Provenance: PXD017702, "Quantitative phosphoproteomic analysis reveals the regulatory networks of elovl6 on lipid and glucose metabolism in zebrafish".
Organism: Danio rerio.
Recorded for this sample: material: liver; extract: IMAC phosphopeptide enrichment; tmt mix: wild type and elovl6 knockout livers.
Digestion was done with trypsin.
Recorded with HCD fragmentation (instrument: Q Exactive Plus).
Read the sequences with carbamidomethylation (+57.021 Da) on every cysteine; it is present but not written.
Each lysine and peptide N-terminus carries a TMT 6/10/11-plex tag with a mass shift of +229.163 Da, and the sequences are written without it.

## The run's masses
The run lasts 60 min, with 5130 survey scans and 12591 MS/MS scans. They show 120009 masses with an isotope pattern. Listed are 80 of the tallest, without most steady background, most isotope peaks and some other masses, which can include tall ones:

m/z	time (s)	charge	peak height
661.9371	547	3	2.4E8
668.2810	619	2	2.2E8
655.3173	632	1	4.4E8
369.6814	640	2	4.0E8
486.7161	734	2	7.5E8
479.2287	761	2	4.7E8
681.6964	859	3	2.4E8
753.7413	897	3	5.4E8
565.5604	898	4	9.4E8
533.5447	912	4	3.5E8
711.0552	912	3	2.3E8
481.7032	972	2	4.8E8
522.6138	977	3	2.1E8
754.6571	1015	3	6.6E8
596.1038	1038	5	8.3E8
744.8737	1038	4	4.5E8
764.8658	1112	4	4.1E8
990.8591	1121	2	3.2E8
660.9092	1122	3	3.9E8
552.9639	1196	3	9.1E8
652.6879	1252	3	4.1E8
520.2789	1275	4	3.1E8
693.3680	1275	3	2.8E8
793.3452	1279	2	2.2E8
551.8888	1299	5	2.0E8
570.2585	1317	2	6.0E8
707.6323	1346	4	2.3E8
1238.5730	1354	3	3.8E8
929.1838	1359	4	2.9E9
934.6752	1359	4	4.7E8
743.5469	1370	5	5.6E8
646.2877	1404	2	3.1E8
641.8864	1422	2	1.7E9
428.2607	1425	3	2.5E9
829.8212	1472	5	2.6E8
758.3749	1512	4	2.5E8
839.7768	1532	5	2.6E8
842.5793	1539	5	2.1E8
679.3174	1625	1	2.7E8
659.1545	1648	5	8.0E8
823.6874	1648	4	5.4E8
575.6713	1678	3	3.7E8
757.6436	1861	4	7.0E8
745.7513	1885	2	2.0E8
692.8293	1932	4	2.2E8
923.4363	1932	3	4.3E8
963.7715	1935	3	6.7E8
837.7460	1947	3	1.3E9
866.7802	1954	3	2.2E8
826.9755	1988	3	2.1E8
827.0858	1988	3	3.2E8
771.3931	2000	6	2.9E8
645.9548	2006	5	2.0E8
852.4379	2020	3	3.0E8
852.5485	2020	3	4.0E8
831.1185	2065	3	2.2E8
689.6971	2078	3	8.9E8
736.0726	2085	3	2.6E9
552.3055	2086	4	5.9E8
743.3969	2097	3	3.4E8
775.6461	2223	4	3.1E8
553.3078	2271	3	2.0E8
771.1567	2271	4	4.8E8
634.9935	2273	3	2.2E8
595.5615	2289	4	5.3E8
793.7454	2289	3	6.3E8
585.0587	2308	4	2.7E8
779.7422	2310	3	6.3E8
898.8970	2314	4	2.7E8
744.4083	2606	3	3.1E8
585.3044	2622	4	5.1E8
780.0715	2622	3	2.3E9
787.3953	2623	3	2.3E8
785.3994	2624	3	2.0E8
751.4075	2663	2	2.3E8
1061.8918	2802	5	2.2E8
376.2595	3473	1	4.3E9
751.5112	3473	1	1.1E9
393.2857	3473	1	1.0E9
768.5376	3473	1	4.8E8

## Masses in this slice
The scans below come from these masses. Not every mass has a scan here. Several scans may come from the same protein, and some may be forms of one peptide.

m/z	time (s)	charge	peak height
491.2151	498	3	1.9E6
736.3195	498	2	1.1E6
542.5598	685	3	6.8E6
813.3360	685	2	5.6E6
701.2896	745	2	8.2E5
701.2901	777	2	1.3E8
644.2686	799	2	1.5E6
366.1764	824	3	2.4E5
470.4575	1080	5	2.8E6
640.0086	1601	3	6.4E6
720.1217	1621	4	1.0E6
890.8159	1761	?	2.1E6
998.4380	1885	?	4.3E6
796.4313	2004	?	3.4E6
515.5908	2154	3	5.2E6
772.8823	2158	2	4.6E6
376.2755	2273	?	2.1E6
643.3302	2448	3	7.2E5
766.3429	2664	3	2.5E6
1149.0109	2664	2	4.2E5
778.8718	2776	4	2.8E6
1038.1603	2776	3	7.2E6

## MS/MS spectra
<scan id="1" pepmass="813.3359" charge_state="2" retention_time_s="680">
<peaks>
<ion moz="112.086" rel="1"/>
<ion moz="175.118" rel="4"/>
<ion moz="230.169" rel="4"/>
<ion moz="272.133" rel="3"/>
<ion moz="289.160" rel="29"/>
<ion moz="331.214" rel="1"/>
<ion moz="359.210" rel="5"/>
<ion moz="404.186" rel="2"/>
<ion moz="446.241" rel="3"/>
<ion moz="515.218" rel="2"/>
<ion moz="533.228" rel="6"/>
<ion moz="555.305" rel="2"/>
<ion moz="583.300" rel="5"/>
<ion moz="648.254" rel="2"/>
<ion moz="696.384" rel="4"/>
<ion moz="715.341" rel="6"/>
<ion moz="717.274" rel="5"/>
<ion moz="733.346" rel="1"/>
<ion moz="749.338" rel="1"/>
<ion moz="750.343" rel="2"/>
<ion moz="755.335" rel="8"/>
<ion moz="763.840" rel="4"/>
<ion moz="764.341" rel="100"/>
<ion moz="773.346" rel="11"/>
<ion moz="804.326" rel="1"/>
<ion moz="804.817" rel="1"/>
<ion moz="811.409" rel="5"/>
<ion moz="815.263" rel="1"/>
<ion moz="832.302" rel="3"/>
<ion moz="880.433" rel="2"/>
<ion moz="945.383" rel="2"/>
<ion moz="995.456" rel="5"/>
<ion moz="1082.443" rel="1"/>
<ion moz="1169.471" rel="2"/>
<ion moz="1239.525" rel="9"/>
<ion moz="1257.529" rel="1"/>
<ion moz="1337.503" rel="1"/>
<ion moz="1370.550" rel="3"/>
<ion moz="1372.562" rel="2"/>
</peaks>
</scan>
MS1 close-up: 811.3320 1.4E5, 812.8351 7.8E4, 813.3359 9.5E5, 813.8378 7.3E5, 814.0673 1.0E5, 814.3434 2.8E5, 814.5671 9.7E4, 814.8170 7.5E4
Match: ESHIDS(ph)DEDNR
ID confidence: high, 99%
Source protein: Uncharacterized protein isoform X1 (zgc:153990, A0AC58JKZ7)
Fragment assignments:
m/z 112.086: immonium R-17
m/z 175.118: y1
m/z 230.169: tag ion
m/z 272.133: y2-17
m/z 289.160: y2
m/z 331.214: a1
m/z 359.210: b1
m/z 404.186: y3
m/z 446.241: b2
m/z 515.218: y4-18
m/z 533.228: y4
m/z 555.305: a3
m/z 583.300: b3
m/z 648.254: y5
m/z 696.384: b4
m/z 717.274: y6-98
m/z 764.341: prec-98^2
m/z 804.326: prec-18^2
m/z 804.817: prec-17^2
m/z 811.409: b5
m/z 832.302: y7-98
m/z 880.433: b6-98
m/z 945.383: y8-98
m/z 995.456: b7-98
m/z 1082.443: y9-98
m/z 1169.471: y10-98
m/z 1239.525: b9-98
m/z 1337.503: b9

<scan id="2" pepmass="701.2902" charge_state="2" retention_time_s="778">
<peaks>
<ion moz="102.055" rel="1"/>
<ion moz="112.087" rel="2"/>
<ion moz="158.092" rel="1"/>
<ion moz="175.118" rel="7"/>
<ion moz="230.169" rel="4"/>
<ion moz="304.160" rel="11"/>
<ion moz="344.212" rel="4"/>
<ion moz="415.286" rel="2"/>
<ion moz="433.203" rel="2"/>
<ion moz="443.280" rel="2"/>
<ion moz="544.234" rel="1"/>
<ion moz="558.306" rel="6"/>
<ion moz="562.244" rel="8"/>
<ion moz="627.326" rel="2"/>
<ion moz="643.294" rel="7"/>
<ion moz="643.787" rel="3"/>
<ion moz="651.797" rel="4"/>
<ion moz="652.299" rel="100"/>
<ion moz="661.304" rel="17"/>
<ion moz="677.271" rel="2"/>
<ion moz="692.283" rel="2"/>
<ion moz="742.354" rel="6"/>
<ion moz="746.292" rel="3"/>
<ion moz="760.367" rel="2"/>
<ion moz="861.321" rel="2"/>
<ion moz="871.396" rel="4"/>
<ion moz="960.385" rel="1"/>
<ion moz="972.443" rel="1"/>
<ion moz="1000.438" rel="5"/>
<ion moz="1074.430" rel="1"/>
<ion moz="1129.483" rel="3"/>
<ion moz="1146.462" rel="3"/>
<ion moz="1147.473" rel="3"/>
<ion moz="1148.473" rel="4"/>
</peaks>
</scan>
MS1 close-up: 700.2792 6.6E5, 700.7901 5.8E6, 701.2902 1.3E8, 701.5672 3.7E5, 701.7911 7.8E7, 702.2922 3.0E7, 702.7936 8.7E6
Match: NVDS(ph)DEEER
ID confidence: high, 99%
Source protein: Protein SDA1 homolog (sdad1, Q6NV26)
Fragment assignments:
m/z 102.055: immonium E
m/z 112.087: immonium R-17
m/z 158.092: y1-17
m/z 175.118: y1
m/z 230.169: tag ion
m/z 304.160: y2
m/z 344.212: b1
m/z 415.286: a2
m/z 433.203: y3
m/z 443.280: b2
m/z 544.234: y4-18
m/z 558.306: b3
m/z 562.244: y4
m/z 627.326: b4-98
m/z 652.299: prec-98^2
m/z 677.271: y5
m/z 692.283: prec-18^2
m/z 742.354: b5-98
m/z 746.292: y6-98
m/z 861.321: y7-98
m/z 871.396: b6-98
m/z 960.385: y8-98
m/z 1000.438: b7-98
m/z 1129.483: b8-98

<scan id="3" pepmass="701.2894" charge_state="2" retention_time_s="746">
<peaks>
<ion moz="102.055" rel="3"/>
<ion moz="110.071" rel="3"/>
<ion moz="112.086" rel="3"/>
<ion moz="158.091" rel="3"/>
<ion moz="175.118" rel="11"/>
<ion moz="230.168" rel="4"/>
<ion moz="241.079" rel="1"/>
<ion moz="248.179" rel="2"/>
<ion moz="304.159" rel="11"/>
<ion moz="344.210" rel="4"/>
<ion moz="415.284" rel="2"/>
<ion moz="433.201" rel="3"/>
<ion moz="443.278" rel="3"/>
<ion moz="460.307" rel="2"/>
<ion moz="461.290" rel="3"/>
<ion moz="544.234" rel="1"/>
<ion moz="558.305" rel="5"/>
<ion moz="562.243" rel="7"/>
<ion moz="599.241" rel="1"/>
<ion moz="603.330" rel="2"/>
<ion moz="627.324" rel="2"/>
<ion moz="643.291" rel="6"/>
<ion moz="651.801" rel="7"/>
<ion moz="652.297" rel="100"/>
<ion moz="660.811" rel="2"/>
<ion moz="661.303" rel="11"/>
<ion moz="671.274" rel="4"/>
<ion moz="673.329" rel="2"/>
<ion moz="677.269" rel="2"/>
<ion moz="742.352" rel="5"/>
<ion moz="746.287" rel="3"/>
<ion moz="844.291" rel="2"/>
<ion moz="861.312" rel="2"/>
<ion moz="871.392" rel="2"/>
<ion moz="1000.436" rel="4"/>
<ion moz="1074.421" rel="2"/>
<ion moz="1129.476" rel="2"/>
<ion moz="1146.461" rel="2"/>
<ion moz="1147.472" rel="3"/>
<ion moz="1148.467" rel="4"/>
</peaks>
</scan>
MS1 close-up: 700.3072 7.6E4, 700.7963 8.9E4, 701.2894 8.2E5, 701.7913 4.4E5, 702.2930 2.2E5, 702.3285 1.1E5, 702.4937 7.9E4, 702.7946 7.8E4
Same precursor as scan 2. Recurring here: that scan's b1, b2, b3, y1, y2, y3, y4 and y5.
Match: NVDS(ph)DEEER
ID confidence: high, 99%
Source protein: Protein SDA1 homolog (sdad1, Q6NV26)
Fragment assignments:
m/z 102.055: immonium E
m/z 112.086: immonium R-17
m/z 158.091: y1-17
m/z 175.118: y1
m/z 230.168: tag ion
m/z 304.159: y2
m/z 344.210: b1
m/z 415.284: a2
m/z 433.201: y3
m/z 443.278: b2
m/z 544.234: y4-18
m/z 558.305: b3
m/z 562.243: y4
m/z 627.324: b4-98
m/z 652.297: prec-98^2
m/z 677.269: y5
m/z 742.352: b5-98
m/z 746.287: y6-98
m/z 861.312: y7-98
m/z 871.392: b6-98
m/z 1000.436: b7-98
m/z 1129.476: b8-98

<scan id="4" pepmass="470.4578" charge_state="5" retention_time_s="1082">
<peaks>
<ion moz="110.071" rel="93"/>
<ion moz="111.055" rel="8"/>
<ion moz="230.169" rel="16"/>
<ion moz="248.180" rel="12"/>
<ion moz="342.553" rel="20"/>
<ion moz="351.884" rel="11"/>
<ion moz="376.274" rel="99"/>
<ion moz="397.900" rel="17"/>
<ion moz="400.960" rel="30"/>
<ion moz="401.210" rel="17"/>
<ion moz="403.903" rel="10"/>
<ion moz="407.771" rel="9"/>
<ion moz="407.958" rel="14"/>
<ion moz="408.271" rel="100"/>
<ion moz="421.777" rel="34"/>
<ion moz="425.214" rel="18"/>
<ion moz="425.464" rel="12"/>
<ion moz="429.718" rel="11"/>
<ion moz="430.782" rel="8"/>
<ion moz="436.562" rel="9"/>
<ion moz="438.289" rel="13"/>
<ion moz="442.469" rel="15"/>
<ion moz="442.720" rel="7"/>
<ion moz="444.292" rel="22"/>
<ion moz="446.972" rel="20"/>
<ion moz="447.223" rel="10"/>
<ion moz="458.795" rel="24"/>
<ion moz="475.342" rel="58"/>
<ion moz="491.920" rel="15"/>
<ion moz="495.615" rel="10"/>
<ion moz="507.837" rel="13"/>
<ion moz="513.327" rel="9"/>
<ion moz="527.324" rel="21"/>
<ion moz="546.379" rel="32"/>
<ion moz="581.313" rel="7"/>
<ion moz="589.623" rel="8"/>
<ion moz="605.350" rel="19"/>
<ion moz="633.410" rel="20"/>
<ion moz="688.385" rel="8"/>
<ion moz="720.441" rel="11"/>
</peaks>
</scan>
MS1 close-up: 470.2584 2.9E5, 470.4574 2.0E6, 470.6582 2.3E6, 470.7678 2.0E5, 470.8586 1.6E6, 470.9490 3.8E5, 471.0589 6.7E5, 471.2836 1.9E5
Match: KLDTHSS(ph)PSHSSAVK
ID confidence: medium, 75%
Alternative assignments: KLDTHS(ph)SPSHSSAVK (very low, 20%)
Source protein: THO complex subunit 2 (thoc2, F1QXF4)
Fragment assignments (first sequence):
m/z 110.071: immonium H
m/z 230.169: tag ion
m/z 351.884: b5^3
m/z 376.274: y1
m/z 408.271: b3^2
m/z 436.562: b7^3
m/z 458.795: b4^2
m/z 475.342: y2
m/z 527.324: b5^2
m/z 546.379: y3
m/z 605.350: b7-98^2
m/z 633.410: y4
m/z 720.441: y5

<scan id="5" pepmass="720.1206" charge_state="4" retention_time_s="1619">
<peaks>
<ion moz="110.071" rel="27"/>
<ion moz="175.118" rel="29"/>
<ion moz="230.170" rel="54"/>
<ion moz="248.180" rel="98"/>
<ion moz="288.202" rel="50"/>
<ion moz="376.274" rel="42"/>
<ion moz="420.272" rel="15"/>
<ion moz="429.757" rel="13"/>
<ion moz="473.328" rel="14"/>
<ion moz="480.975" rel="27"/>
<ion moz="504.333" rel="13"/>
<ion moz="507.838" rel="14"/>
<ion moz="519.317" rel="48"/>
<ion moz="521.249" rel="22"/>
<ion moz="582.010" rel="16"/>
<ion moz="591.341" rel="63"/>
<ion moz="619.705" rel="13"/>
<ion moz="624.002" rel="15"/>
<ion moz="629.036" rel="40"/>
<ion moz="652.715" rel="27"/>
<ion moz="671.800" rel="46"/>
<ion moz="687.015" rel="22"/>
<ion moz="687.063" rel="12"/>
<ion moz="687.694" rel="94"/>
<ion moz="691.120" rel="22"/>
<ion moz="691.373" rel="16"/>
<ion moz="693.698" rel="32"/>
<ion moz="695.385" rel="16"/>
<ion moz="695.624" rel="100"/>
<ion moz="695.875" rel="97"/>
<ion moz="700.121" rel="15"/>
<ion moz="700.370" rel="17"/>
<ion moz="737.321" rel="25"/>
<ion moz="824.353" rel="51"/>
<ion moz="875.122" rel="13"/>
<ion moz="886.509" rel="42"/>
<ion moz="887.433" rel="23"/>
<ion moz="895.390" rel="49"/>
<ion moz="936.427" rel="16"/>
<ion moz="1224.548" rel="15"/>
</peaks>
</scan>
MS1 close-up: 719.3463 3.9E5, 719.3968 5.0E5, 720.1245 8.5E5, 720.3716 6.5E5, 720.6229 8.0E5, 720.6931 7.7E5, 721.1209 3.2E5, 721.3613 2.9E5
Match: KGQKELS(ph)DSEIASSESVCR
ID confidence: fairly high, 85%
Source protein: [histone H3]-trimethyl-L-lysine(27) demethylase (kdm6al, A1L1S9)
Fragment assignments:
m/z 175.118: y1
m/z 230.170: tag ion
m/z 420.272: b5^3
m/z 521.249: y4
m/z 624.002: b10^3
m/z 695.624: prec-98^4
m/z 695.875: prec-98^4 13C
m/z 737.321: y6
m/z 824.353: y7
m/z 886.509: b10-98^2
m/z 895.390: y8
m/z 1224.548: y11

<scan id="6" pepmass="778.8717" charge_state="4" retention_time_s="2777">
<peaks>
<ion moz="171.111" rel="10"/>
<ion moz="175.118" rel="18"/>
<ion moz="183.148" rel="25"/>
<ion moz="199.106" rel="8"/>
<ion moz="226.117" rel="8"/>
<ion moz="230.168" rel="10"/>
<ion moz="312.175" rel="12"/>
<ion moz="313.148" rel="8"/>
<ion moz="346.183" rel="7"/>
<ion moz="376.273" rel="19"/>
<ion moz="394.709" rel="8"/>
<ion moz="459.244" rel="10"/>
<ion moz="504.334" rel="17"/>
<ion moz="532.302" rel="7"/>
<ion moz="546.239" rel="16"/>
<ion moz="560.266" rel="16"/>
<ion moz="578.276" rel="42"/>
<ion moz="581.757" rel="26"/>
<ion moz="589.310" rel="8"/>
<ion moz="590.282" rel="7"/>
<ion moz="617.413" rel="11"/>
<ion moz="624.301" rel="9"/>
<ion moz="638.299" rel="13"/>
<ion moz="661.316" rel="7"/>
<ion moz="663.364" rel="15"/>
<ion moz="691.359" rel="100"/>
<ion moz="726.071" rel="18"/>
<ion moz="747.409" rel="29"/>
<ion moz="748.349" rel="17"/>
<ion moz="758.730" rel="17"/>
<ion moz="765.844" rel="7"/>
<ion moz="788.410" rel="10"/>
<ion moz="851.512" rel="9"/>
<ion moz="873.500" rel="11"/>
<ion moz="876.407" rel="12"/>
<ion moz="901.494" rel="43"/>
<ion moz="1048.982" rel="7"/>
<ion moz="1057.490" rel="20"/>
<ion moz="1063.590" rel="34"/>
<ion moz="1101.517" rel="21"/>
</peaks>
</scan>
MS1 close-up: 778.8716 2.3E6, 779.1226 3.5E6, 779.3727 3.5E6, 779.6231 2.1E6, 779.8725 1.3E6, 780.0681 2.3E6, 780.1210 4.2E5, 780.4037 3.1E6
Match: TCSLPIPTNTGLSIS(ph)CPQQSAMFHR
ID confidence: low, 50%
Alternative assignments: TCSLPIPTNTGLS(ph)ISCPQQSAMFHR (low, 45%)
Source protein: phosphatidate phosphatase (lpin1a, X1WH54)
Fragment assignments (first sequence):
m/z 171.111: internal-GL
m/z 175.118: y1
m/z 199.106: internal-PT
m/z 226.117: internal-PQ
m/z 230.168: tag ion
m/z 312.175: y2
m/z 313.148: internal-PTN
m/z 459.244: y3
m/z 560.266: b3-18
m/z 578.276: b3
m/z 590.282: y4
m/z 661.316: y5
m/z 663.364: a4
m/z 691.359: b4
m/z 748.349: y6
m/z 765.844: y13-98^2
m/z 788.410: b5
m/z 873.500: a6
m/z 876.407: y7
m/z 901.494: b6
m/z 1057.490: y19-98^2
m/z 1101.517: y9

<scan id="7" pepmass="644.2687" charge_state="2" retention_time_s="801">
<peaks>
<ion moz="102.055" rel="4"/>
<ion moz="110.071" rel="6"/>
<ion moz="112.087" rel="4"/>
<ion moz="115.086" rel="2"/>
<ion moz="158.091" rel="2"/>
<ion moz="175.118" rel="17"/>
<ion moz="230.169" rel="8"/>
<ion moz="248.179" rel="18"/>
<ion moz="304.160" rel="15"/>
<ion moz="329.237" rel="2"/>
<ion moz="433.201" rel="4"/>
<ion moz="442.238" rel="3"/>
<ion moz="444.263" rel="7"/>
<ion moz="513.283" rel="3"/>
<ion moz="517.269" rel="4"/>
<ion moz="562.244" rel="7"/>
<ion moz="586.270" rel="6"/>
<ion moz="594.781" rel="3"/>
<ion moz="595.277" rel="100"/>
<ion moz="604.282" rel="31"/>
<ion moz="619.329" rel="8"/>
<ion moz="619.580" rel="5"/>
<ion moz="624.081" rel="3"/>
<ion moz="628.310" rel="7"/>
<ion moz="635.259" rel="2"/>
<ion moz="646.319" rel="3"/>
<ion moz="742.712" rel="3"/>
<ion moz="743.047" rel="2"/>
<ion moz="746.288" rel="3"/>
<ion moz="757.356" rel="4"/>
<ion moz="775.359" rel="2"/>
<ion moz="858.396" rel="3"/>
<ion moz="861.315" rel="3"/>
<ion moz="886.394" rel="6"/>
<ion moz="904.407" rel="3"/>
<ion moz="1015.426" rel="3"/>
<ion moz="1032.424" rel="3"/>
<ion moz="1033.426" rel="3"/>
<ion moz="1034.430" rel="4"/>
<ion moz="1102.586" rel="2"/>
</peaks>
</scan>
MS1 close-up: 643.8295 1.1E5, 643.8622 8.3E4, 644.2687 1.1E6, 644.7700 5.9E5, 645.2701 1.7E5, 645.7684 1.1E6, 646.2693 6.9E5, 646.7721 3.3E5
Against scan 3, this peptide measures about 114.04 Da lighter. The peaks in common include scan 3's y1, y2, y3 and y4. Shifted by that mass: scan 3's b2 to 329.237 (b1 here), b3 to 444.263 (b2 here).
Match: VDS(ph)DEEER
ID confidence: high, 99%
Source protein: Protein SDA1 homolog (sdad1, Q6NV26)
Fragment assignments:
m/z 102.055: immonium E
m/z 112.087: immonium R-17
m/z 158.091: y1-17
m/z 175.118: y1
m/z 230.169: tag ion
m/z 304.160: y2
m/z 329.237: b1
m/z 433.201: y3
m/z 444.263: b2
m/z 513.283: b3-98
m/z 562.244: y4
m/z 595.277: prec-98^2
m/z 628.310: b4-98
m/z 635.259: prec-18^2
m/z 746.288: y6-98
m/z 757.356: b5-98
m/z 861.315: y7-98
m/z 886.394: b6-98

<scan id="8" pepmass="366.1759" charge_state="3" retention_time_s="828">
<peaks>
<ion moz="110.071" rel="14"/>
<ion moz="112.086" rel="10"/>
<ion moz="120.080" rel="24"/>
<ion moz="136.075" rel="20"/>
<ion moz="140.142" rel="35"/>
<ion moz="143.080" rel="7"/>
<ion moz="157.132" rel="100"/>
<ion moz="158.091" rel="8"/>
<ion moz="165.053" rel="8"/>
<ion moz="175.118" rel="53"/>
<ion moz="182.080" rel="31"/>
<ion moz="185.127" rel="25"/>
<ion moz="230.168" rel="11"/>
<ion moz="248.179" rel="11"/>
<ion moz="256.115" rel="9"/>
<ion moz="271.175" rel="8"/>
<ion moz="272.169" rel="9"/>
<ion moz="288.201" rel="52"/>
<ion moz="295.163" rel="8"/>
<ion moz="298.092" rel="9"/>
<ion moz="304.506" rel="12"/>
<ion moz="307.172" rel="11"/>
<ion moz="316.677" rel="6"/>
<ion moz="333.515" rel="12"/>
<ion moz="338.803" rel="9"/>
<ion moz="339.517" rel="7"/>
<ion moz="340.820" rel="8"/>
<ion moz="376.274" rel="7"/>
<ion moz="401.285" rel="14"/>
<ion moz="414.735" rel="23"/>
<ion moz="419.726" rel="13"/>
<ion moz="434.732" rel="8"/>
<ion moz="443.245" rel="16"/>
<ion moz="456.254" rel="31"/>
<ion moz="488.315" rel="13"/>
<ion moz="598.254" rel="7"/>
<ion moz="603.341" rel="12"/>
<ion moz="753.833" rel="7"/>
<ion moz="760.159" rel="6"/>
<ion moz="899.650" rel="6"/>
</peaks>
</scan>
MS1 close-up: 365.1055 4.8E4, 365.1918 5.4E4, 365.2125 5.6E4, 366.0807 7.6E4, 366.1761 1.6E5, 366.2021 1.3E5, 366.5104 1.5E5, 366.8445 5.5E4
Match: no peptide assigned

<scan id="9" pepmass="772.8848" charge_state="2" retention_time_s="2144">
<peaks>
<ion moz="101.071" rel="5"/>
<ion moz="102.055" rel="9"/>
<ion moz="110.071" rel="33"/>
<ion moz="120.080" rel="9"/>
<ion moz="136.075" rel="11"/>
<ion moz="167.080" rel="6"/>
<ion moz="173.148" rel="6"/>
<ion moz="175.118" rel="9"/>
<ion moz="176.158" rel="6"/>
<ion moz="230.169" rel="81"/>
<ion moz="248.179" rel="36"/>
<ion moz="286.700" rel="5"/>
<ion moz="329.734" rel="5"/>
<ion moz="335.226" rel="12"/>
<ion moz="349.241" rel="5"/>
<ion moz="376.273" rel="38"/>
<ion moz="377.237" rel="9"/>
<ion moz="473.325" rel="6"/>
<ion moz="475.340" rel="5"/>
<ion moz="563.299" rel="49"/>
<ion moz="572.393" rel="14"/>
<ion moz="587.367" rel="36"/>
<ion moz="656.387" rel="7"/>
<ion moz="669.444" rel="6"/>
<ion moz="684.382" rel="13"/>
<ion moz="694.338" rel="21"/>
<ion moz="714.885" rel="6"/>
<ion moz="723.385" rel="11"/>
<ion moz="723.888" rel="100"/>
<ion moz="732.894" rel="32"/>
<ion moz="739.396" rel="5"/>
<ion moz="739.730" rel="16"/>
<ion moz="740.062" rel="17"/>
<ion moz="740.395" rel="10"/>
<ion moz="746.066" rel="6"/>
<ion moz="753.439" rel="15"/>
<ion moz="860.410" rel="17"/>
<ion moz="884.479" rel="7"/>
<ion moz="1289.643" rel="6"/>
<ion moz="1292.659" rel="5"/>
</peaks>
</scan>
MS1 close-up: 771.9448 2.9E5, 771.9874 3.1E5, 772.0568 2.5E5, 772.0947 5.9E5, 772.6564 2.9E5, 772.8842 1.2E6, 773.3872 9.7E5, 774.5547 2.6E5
Match: FADMPS(ph)PNK
ID confidence: high, 99%
Source protein: WW domain-binding protein 11 (wbp11, Q6P0D5)
Fragment assignments:
m/z 120.080: immonium F
m/z 230.169: tag ion
m/z 349.241: a1
m/z 376.273: y1
m/z 377.237: b1
m/z 563.299: b3
m/z 587.367: y3
m/z 656.387: y4-98
m/z 694.338: b4
m/z 723.888: prec-98^2
m/z 753.439: y5-98
m/z 860.410: b6-98
m/z 884.479: y6-98

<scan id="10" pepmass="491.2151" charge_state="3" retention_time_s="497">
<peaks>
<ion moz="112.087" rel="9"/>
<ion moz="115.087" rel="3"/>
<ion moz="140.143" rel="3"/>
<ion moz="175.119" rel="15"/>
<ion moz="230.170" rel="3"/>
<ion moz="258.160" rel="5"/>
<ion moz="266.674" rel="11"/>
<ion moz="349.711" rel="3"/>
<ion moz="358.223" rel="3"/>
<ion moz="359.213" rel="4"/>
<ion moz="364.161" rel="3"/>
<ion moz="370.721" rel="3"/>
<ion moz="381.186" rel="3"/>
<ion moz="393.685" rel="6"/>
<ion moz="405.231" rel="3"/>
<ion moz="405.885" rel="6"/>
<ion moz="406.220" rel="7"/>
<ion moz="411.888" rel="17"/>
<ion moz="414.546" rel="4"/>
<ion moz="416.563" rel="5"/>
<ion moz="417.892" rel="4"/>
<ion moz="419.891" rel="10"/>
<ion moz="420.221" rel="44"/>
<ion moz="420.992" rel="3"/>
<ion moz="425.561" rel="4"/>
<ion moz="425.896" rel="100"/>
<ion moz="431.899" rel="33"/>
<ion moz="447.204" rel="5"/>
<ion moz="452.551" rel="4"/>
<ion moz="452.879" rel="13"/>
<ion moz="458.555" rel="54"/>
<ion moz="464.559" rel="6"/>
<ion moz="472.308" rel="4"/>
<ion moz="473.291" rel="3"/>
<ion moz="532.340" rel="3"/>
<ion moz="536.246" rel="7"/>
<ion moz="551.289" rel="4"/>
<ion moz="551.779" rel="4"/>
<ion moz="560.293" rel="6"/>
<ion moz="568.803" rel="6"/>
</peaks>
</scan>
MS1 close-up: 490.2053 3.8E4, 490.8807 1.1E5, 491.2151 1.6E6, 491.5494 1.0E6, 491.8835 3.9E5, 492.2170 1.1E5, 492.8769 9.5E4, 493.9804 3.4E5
Match: ERS(ph)RS(ph)YER
ID confidence: fairly high, 90%
Source protein: Cyclin-L1a (ccnl1a, A4QP43)
Fragment assignments:
m/z 112.087: immonium R-17
m/z 175.119: y1
m/z 230.170: tag ion
m/z 258.160: b2^2
m/z 359.213: b1
m/z 370.721: b4-98^2
m/z 458.555: prec-98^3
m/z 536.246: y4-98

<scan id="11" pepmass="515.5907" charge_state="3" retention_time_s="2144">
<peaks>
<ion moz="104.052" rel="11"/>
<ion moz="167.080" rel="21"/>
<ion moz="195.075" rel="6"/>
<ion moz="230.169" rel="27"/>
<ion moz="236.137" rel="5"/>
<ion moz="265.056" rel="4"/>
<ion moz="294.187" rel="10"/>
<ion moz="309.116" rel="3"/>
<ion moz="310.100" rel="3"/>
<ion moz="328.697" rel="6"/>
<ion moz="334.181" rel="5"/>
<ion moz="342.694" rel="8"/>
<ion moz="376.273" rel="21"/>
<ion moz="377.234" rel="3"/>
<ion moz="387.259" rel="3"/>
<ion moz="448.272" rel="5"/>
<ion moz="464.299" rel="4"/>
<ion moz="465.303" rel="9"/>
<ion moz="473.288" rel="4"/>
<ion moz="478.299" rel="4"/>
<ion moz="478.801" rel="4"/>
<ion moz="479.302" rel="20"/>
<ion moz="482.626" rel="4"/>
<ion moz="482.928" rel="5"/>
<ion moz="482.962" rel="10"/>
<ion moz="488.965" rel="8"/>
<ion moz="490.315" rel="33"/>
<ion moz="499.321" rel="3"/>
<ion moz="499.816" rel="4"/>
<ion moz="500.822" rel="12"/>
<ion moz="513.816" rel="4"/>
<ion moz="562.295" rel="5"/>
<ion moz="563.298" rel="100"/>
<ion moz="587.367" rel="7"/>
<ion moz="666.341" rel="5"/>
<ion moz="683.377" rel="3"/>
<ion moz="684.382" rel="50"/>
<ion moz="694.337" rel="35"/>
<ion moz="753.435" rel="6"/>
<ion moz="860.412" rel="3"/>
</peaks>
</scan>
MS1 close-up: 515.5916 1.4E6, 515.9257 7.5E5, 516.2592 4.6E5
Same neutral mass as scan 9, in a different charge state and at about the same time. The peaks in common include that scan's b1, b3, b4, y1 and y3.
Match: FADMPS(ph)PNK
ID confidence: high, 99%
Source protein: WW domain-binding protein 11 (wbp11, Q6P0D5)
Fragment assignments:
m/z 104.052: immonium M
m/z 230.169: tag ion
m/z 265.056: internal-PS(ph)
m/z 294.187: y3^2
m/z 328.697: y4-98^2
m/z 376.273: y1
m/z 377.234: b1
m/z 448.272: b2
m/z 473.288: y2-17
m/z 482.928: prec-98^3
m/z 490.315: y2
m/z 563.298: b3
m/z 587.367: y3
m/z 666.341: a4
m/z 694.337: b4
m/z 753.435: y5-98
m/z 860.412: b6-98

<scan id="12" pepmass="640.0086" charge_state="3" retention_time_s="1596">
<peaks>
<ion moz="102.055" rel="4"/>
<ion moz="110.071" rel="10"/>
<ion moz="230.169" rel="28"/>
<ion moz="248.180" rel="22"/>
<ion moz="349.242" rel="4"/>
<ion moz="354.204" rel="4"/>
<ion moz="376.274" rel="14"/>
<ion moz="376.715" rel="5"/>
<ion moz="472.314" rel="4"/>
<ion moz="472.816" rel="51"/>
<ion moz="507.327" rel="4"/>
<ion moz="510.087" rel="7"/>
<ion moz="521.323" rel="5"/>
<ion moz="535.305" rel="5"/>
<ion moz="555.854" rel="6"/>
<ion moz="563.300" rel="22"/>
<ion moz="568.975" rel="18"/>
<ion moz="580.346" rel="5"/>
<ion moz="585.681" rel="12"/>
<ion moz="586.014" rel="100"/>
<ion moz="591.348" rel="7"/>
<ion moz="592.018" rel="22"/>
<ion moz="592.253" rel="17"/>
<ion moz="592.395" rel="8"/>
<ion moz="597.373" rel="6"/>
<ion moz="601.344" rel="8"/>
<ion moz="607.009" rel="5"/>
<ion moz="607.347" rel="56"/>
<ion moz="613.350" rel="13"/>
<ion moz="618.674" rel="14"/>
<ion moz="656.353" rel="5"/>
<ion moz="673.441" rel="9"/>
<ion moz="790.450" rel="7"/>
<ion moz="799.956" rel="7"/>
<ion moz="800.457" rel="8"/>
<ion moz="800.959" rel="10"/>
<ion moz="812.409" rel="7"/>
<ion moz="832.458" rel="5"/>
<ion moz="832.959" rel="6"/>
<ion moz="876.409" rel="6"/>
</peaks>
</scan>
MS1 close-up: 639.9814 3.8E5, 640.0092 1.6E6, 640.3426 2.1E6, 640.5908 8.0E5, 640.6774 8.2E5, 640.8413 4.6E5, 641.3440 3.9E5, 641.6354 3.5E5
Match: FADM(ox)PS(ph)PNKK
ID confidence: high, 99%
Source protein: WW domain-binding protein 11 (wbp11, Q6P0D5)
Fragment assignments:
m/z 230.169: tag ion
m/z 349.242: a1
m/z 376.274: y1
m/z 472.816: y4^2
m/z 507.327: y5-98^2
m/z 535.305: a3
m/z 555.854: y6-98^2
m/z 563.300: b3
m/z 607.347: prec-98^3
m/z 618.674: prec-64^3
m/z 876.409: b6-98

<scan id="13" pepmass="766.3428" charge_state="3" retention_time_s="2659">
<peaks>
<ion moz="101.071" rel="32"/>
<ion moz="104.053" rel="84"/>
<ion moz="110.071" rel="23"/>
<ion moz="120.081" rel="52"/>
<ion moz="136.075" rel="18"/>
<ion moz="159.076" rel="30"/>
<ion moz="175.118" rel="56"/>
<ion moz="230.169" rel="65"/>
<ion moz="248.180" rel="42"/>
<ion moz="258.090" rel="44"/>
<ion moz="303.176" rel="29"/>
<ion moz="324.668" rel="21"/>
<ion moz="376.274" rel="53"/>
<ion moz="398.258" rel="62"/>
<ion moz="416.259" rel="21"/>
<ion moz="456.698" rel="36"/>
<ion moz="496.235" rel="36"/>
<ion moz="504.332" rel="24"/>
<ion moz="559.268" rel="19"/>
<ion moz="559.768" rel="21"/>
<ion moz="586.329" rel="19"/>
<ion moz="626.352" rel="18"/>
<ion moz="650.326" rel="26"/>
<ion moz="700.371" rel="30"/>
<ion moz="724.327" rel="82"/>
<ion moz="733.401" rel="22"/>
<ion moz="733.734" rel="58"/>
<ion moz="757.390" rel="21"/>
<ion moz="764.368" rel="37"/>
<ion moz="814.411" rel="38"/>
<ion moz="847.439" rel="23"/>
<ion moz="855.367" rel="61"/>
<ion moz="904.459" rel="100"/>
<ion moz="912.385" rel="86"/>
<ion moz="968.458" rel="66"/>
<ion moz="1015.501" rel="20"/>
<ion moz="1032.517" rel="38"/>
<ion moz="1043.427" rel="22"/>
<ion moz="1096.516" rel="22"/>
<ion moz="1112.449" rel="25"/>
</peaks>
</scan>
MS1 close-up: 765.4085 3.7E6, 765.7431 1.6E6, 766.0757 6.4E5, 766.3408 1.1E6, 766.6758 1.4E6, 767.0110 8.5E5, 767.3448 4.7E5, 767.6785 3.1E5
Match: VS(ph)PMMGMSAQGFNSM(ox)IQR
ID confidence: high, 99%
Source protein: Epsin-2 isoform X1 (epn2, A0AC58J3E6)
Fragment assignments:
m/z 101.071: immonium Q
m/z 104.053: immonium M
m/z 120.081: immonium F
m/z 159.076: internal-SA
m/z 175.118: y1
m/z 230.169: tag ion
m/z 303.176: y2
m/z 398.258: b2-98
m/z 416.259: y3
m/z 496.235: b2
m/z 586.329: y5-64
m/z 626.352: b4-98
m/z 650.326: y5
m/z 700.371: y6-64
m/z 724.327: b4
m/z 757.390: b5-98
m/z 764.368: y6
m/z 814.411: b6-98
m/z 847.439: y7-64
m/z 855.367: b5
m/z 904.459: y8-64
m/z 912.385: b6
m/z 968.458: y8
m/z 1032.517: y9-64
m/z 1043.427: b7
m/z 1096.516: y9
m/z 1112.449: b8-18

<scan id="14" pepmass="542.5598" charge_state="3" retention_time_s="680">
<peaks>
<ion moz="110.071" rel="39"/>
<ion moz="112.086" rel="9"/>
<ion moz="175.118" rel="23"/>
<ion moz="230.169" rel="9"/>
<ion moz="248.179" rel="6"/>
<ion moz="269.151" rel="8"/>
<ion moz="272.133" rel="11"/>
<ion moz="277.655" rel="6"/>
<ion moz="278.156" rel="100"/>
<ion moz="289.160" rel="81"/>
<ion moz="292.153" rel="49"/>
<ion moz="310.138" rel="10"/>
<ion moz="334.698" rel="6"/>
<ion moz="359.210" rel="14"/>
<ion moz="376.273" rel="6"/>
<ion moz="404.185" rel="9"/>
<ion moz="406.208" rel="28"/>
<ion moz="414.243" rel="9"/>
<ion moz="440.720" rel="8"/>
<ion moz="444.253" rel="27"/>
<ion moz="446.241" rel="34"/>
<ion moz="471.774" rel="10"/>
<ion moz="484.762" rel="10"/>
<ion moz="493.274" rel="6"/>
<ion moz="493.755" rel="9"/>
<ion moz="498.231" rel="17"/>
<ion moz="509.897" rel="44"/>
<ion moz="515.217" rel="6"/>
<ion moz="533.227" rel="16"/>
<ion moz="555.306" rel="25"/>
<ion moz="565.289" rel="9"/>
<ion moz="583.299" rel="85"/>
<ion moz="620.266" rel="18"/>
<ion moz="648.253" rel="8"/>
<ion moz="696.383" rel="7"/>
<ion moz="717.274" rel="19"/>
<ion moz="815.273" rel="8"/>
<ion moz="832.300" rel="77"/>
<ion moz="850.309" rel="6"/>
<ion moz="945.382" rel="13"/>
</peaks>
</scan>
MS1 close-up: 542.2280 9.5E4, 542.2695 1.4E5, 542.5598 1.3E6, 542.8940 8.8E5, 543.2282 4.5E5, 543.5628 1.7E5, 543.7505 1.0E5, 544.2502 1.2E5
Same neutral mass as scan 1, in a different charge state and at about the same time. The peaks in common include that scan's b2, b3, b4, y1, y2, y3, y4 and y5.
Match: ESHIDS(ph)DEDNR
ID confidence: high, 99%
Source protein: Uncharacterized protein isoform X1 (zgc:153990, A0AC58JKZ7)
Fragment assignments:
m/z 110.071: immonium H
m/z 112.086: immonium R-17
m/z 175.118: y1
m/z 230.169: tag ion
m/z 272.133: y2-17
m/z 289.160: y2
m/z 292.153: b3^2
m/z 359.210: b1
m/z 404.185: y3
m/z 406.208: b5^2
m/z 440.720: b6-98^2
m/z 446.241: b2
m/z 498.231: b7-98^2
m/z 509.897: prec-98^3
m/z 515.217: y4-18
m/z 533.227: y4
m/z 555.306: a3
m/z 565.289: b3-18
m/z 583.299: b3
m/z 620.266: b9-98^2
m/z 648.253: y5
m/z 696.383: b4
m/z 717.274: y6-98
m/z 832.300: y7-98
m/z 945.382: y8-98

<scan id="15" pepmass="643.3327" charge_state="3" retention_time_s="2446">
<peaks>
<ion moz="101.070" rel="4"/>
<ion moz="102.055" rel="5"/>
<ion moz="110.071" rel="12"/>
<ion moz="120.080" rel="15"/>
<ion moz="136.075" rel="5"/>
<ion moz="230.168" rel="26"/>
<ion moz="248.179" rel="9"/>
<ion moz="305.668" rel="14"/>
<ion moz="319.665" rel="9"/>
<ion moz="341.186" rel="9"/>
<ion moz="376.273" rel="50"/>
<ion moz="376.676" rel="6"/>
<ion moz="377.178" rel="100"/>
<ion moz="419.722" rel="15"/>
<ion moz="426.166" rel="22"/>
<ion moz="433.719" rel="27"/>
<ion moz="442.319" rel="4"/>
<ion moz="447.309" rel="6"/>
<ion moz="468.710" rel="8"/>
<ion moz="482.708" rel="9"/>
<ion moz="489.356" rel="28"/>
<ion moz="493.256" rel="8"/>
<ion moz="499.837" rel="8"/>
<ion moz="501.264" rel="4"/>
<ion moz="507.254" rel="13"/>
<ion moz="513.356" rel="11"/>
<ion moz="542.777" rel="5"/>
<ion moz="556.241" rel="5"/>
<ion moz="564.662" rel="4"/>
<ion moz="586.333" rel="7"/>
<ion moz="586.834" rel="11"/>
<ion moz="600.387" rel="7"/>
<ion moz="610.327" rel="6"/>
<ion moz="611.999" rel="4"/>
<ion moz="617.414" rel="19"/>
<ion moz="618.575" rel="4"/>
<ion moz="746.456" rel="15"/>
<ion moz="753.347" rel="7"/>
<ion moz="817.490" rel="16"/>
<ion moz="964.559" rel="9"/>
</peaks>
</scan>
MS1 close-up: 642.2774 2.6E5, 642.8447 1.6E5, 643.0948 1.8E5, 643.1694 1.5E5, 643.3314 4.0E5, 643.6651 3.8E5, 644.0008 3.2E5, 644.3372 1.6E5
Match: AMS(ph)HDLFAEQLK
ID confidence: high, 99%
Source protein: phosphatidate phosphatase (lpin1a, X1WH54)
Fragment assignments:
m/z 101.070: immonium Q
m/z 102.055: immonium E
m/z 110.071: immonium H
m/z 120.080: immonium F
m/z 230.168: tag ion
m/z 319.665: b4-98^2
m/z 376.273: y1
m/z 377.178: b5-98^2
m/z 426.166: b5^2
m/z 433.719: b6-98^2
m/z 482.708: b6^2
m/z 489.356: y2
m/z 501.264: b3-98
m/z 507.254: b7-98^2
m/z 556.241: b7^2
m/z 600.387: y3-17
m/z 617.414: y3
m/z 746.456: y4
m/z 753.347: b5-98
m/z 817.490: y5
m/z 964.559: y6

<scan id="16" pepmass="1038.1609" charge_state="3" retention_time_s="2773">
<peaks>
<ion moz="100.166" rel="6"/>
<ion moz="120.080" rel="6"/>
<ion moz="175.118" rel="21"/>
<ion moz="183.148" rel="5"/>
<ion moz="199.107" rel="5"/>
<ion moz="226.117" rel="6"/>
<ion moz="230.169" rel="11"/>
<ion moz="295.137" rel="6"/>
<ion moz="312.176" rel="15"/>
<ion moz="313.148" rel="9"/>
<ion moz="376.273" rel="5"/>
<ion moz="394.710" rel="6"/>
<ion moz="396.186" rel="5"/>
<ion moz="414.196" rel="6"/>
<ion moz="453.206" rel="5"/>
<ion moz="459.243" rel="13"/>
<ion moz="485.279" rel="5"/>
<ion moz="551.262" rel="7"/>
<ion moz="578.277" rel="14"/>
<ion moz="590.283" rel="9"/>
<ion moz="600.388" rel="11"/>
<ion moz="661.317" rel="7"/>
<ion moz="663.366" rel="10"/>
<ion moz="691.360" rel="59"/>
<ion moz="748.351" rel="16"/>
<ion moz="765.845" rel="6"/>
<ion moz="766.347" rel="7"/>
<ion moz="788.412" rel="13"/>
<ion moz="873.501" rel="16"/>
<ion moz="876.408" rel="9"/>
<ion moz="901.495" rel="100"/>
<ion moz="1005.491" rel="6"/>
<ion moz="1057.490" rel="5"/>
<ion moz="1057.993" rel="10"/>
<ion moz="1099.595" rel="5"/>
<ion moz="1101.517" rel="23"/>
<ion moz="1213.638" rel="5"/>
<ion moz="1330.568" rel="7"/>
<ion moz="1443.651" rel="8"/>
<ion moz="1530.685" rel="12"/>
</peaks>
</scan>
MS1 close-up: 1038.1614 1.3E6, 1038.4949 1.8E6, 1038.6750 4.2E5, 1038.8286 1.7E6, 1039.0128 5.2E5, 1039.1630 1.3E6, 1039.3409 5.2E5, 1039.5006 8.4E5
Match: TCSLPIPTNTGLSIS(ph)CPQQSAMFHR
ID confidence: fairly high, 95%
Source protein: phosphatidate phosphatase (lpin1a, X1WH54)
Fragment assignments:
m/z 120.080: immonium F
m/z 175.118: y1
m/z 199.107: internal-PT
m/z 226.117: internal-PQ
m/z 230.169: tag ion
m/z 295.137: internal-PTN-18
m/z 312.176: y2
m/z 313.148: internal-PTN
m/z 414.196: internal-PTNT
m/z 459.243: y3
m/z 551.262: y9^2
m/z 578.277: b3
m/z 590.283: y4
m/z 661.317: y5
m/z 663.366: a4
m/z 691.360: b4
m/z 748.351: y6
m/z 765.845: y13-98^2
m/z 766.347: y13-98^2 13C
m/z 788.412: b5
m/z 873.501: a6
m/z 876.408: y7
m/z 901.495: b6
m/z 1005.491: prec-98^3
m/z 1057.490: y19-98^2
m/z 1057.993: y19-98^2 13C
m/z 1099.595: b8
m/z 1101.517: y9
m/z 1213.638: b9
m/z 1330.568: y11-98
m/z 1443.651: y12-98
m/z 1530.685: y13-98

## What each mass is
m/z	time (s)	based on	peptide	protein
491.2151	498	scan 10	ERS(ph)RS(ph)YER	ccnl1a
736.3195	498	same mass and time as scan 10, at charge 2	ERS(ph)RS(ph)YER	ccnl1a
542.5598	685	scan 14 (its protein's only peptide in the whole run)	ESHIDS(ph)DEDNR	Uncharacterized protein isoform X1 (A0AC58JKZ7) (rests on one peptide)
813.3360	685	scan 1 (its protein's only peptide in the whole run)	ESHIDS(ph)DEDNR	Uncharacterized protein isoform X1 (A0AC58JKZ7) (rests on one peptide)
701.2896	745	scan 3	NVDS(ph)DEEER	sdad1
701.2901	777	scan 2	NVDS(ph)DEEER	sdad1
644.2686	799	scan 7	VDS(ph)DEEER	sdad1
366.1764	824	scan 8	unlabelled	-
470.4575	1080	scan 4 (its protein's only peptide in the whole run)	KLDTHSS(ph)PSHSSAVK (site uncertain)	thoc2 (rests on one peptide)
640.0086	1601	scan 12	FADM(ox)PS(ph)PNKK	wbp11
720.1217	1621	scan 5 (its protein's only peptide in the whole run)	KGQKELS(ph)DSEIASSESVCR	kdm6al (rests on one peptide)
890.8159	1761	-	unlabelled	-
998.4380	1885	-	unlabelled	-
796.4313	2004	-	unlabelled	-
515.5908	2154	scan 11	FADMPS(ph)PNK	wbp11
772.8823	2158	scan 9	FADMPS(ph)PNK	wbp11
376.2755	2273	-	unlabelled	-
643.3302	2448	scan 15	AMS(ph)HDLFAEQLK	lpin1a
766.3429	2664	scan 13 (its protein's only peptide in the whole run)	VS(ph)PMMGMSAQGFNSM(ox)IQR	epn2 (rests on one peptide)
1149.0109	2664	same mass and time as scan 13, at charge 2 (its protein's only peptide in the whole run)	VS(ph)PMMGMSAQGFNSM(ox)IQR	epn2 (rests on one peptide)
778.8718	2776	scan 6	TCSLPIPTNTGLSIS(ph)CPQQSAMFHR (site uncertain)	lpin1a
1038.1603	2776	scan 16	TCSLPIPTNTGLSIS(ph)CPQQSAMFHR	lpin1a

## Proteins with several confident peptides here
- Scans 2, 3 and 7: 2 peptides of Protein SDA1 homolog (sdad1, Q6NV26). These scans cover residues 578-586 of its 682 residues.
- Scans 6, 15 and 16: 2 peptides of phosphatidate phosphatase (lpin1a, X1WH54). These scans cover residues 224-235 and 259-283 of its 920 residues.
- Scans 9, 11 and 12: 2 peptides of WW domain-binding protein 11 (wbp11, Q6P0D5). These scans cover residues 280-289 of its 640 residues.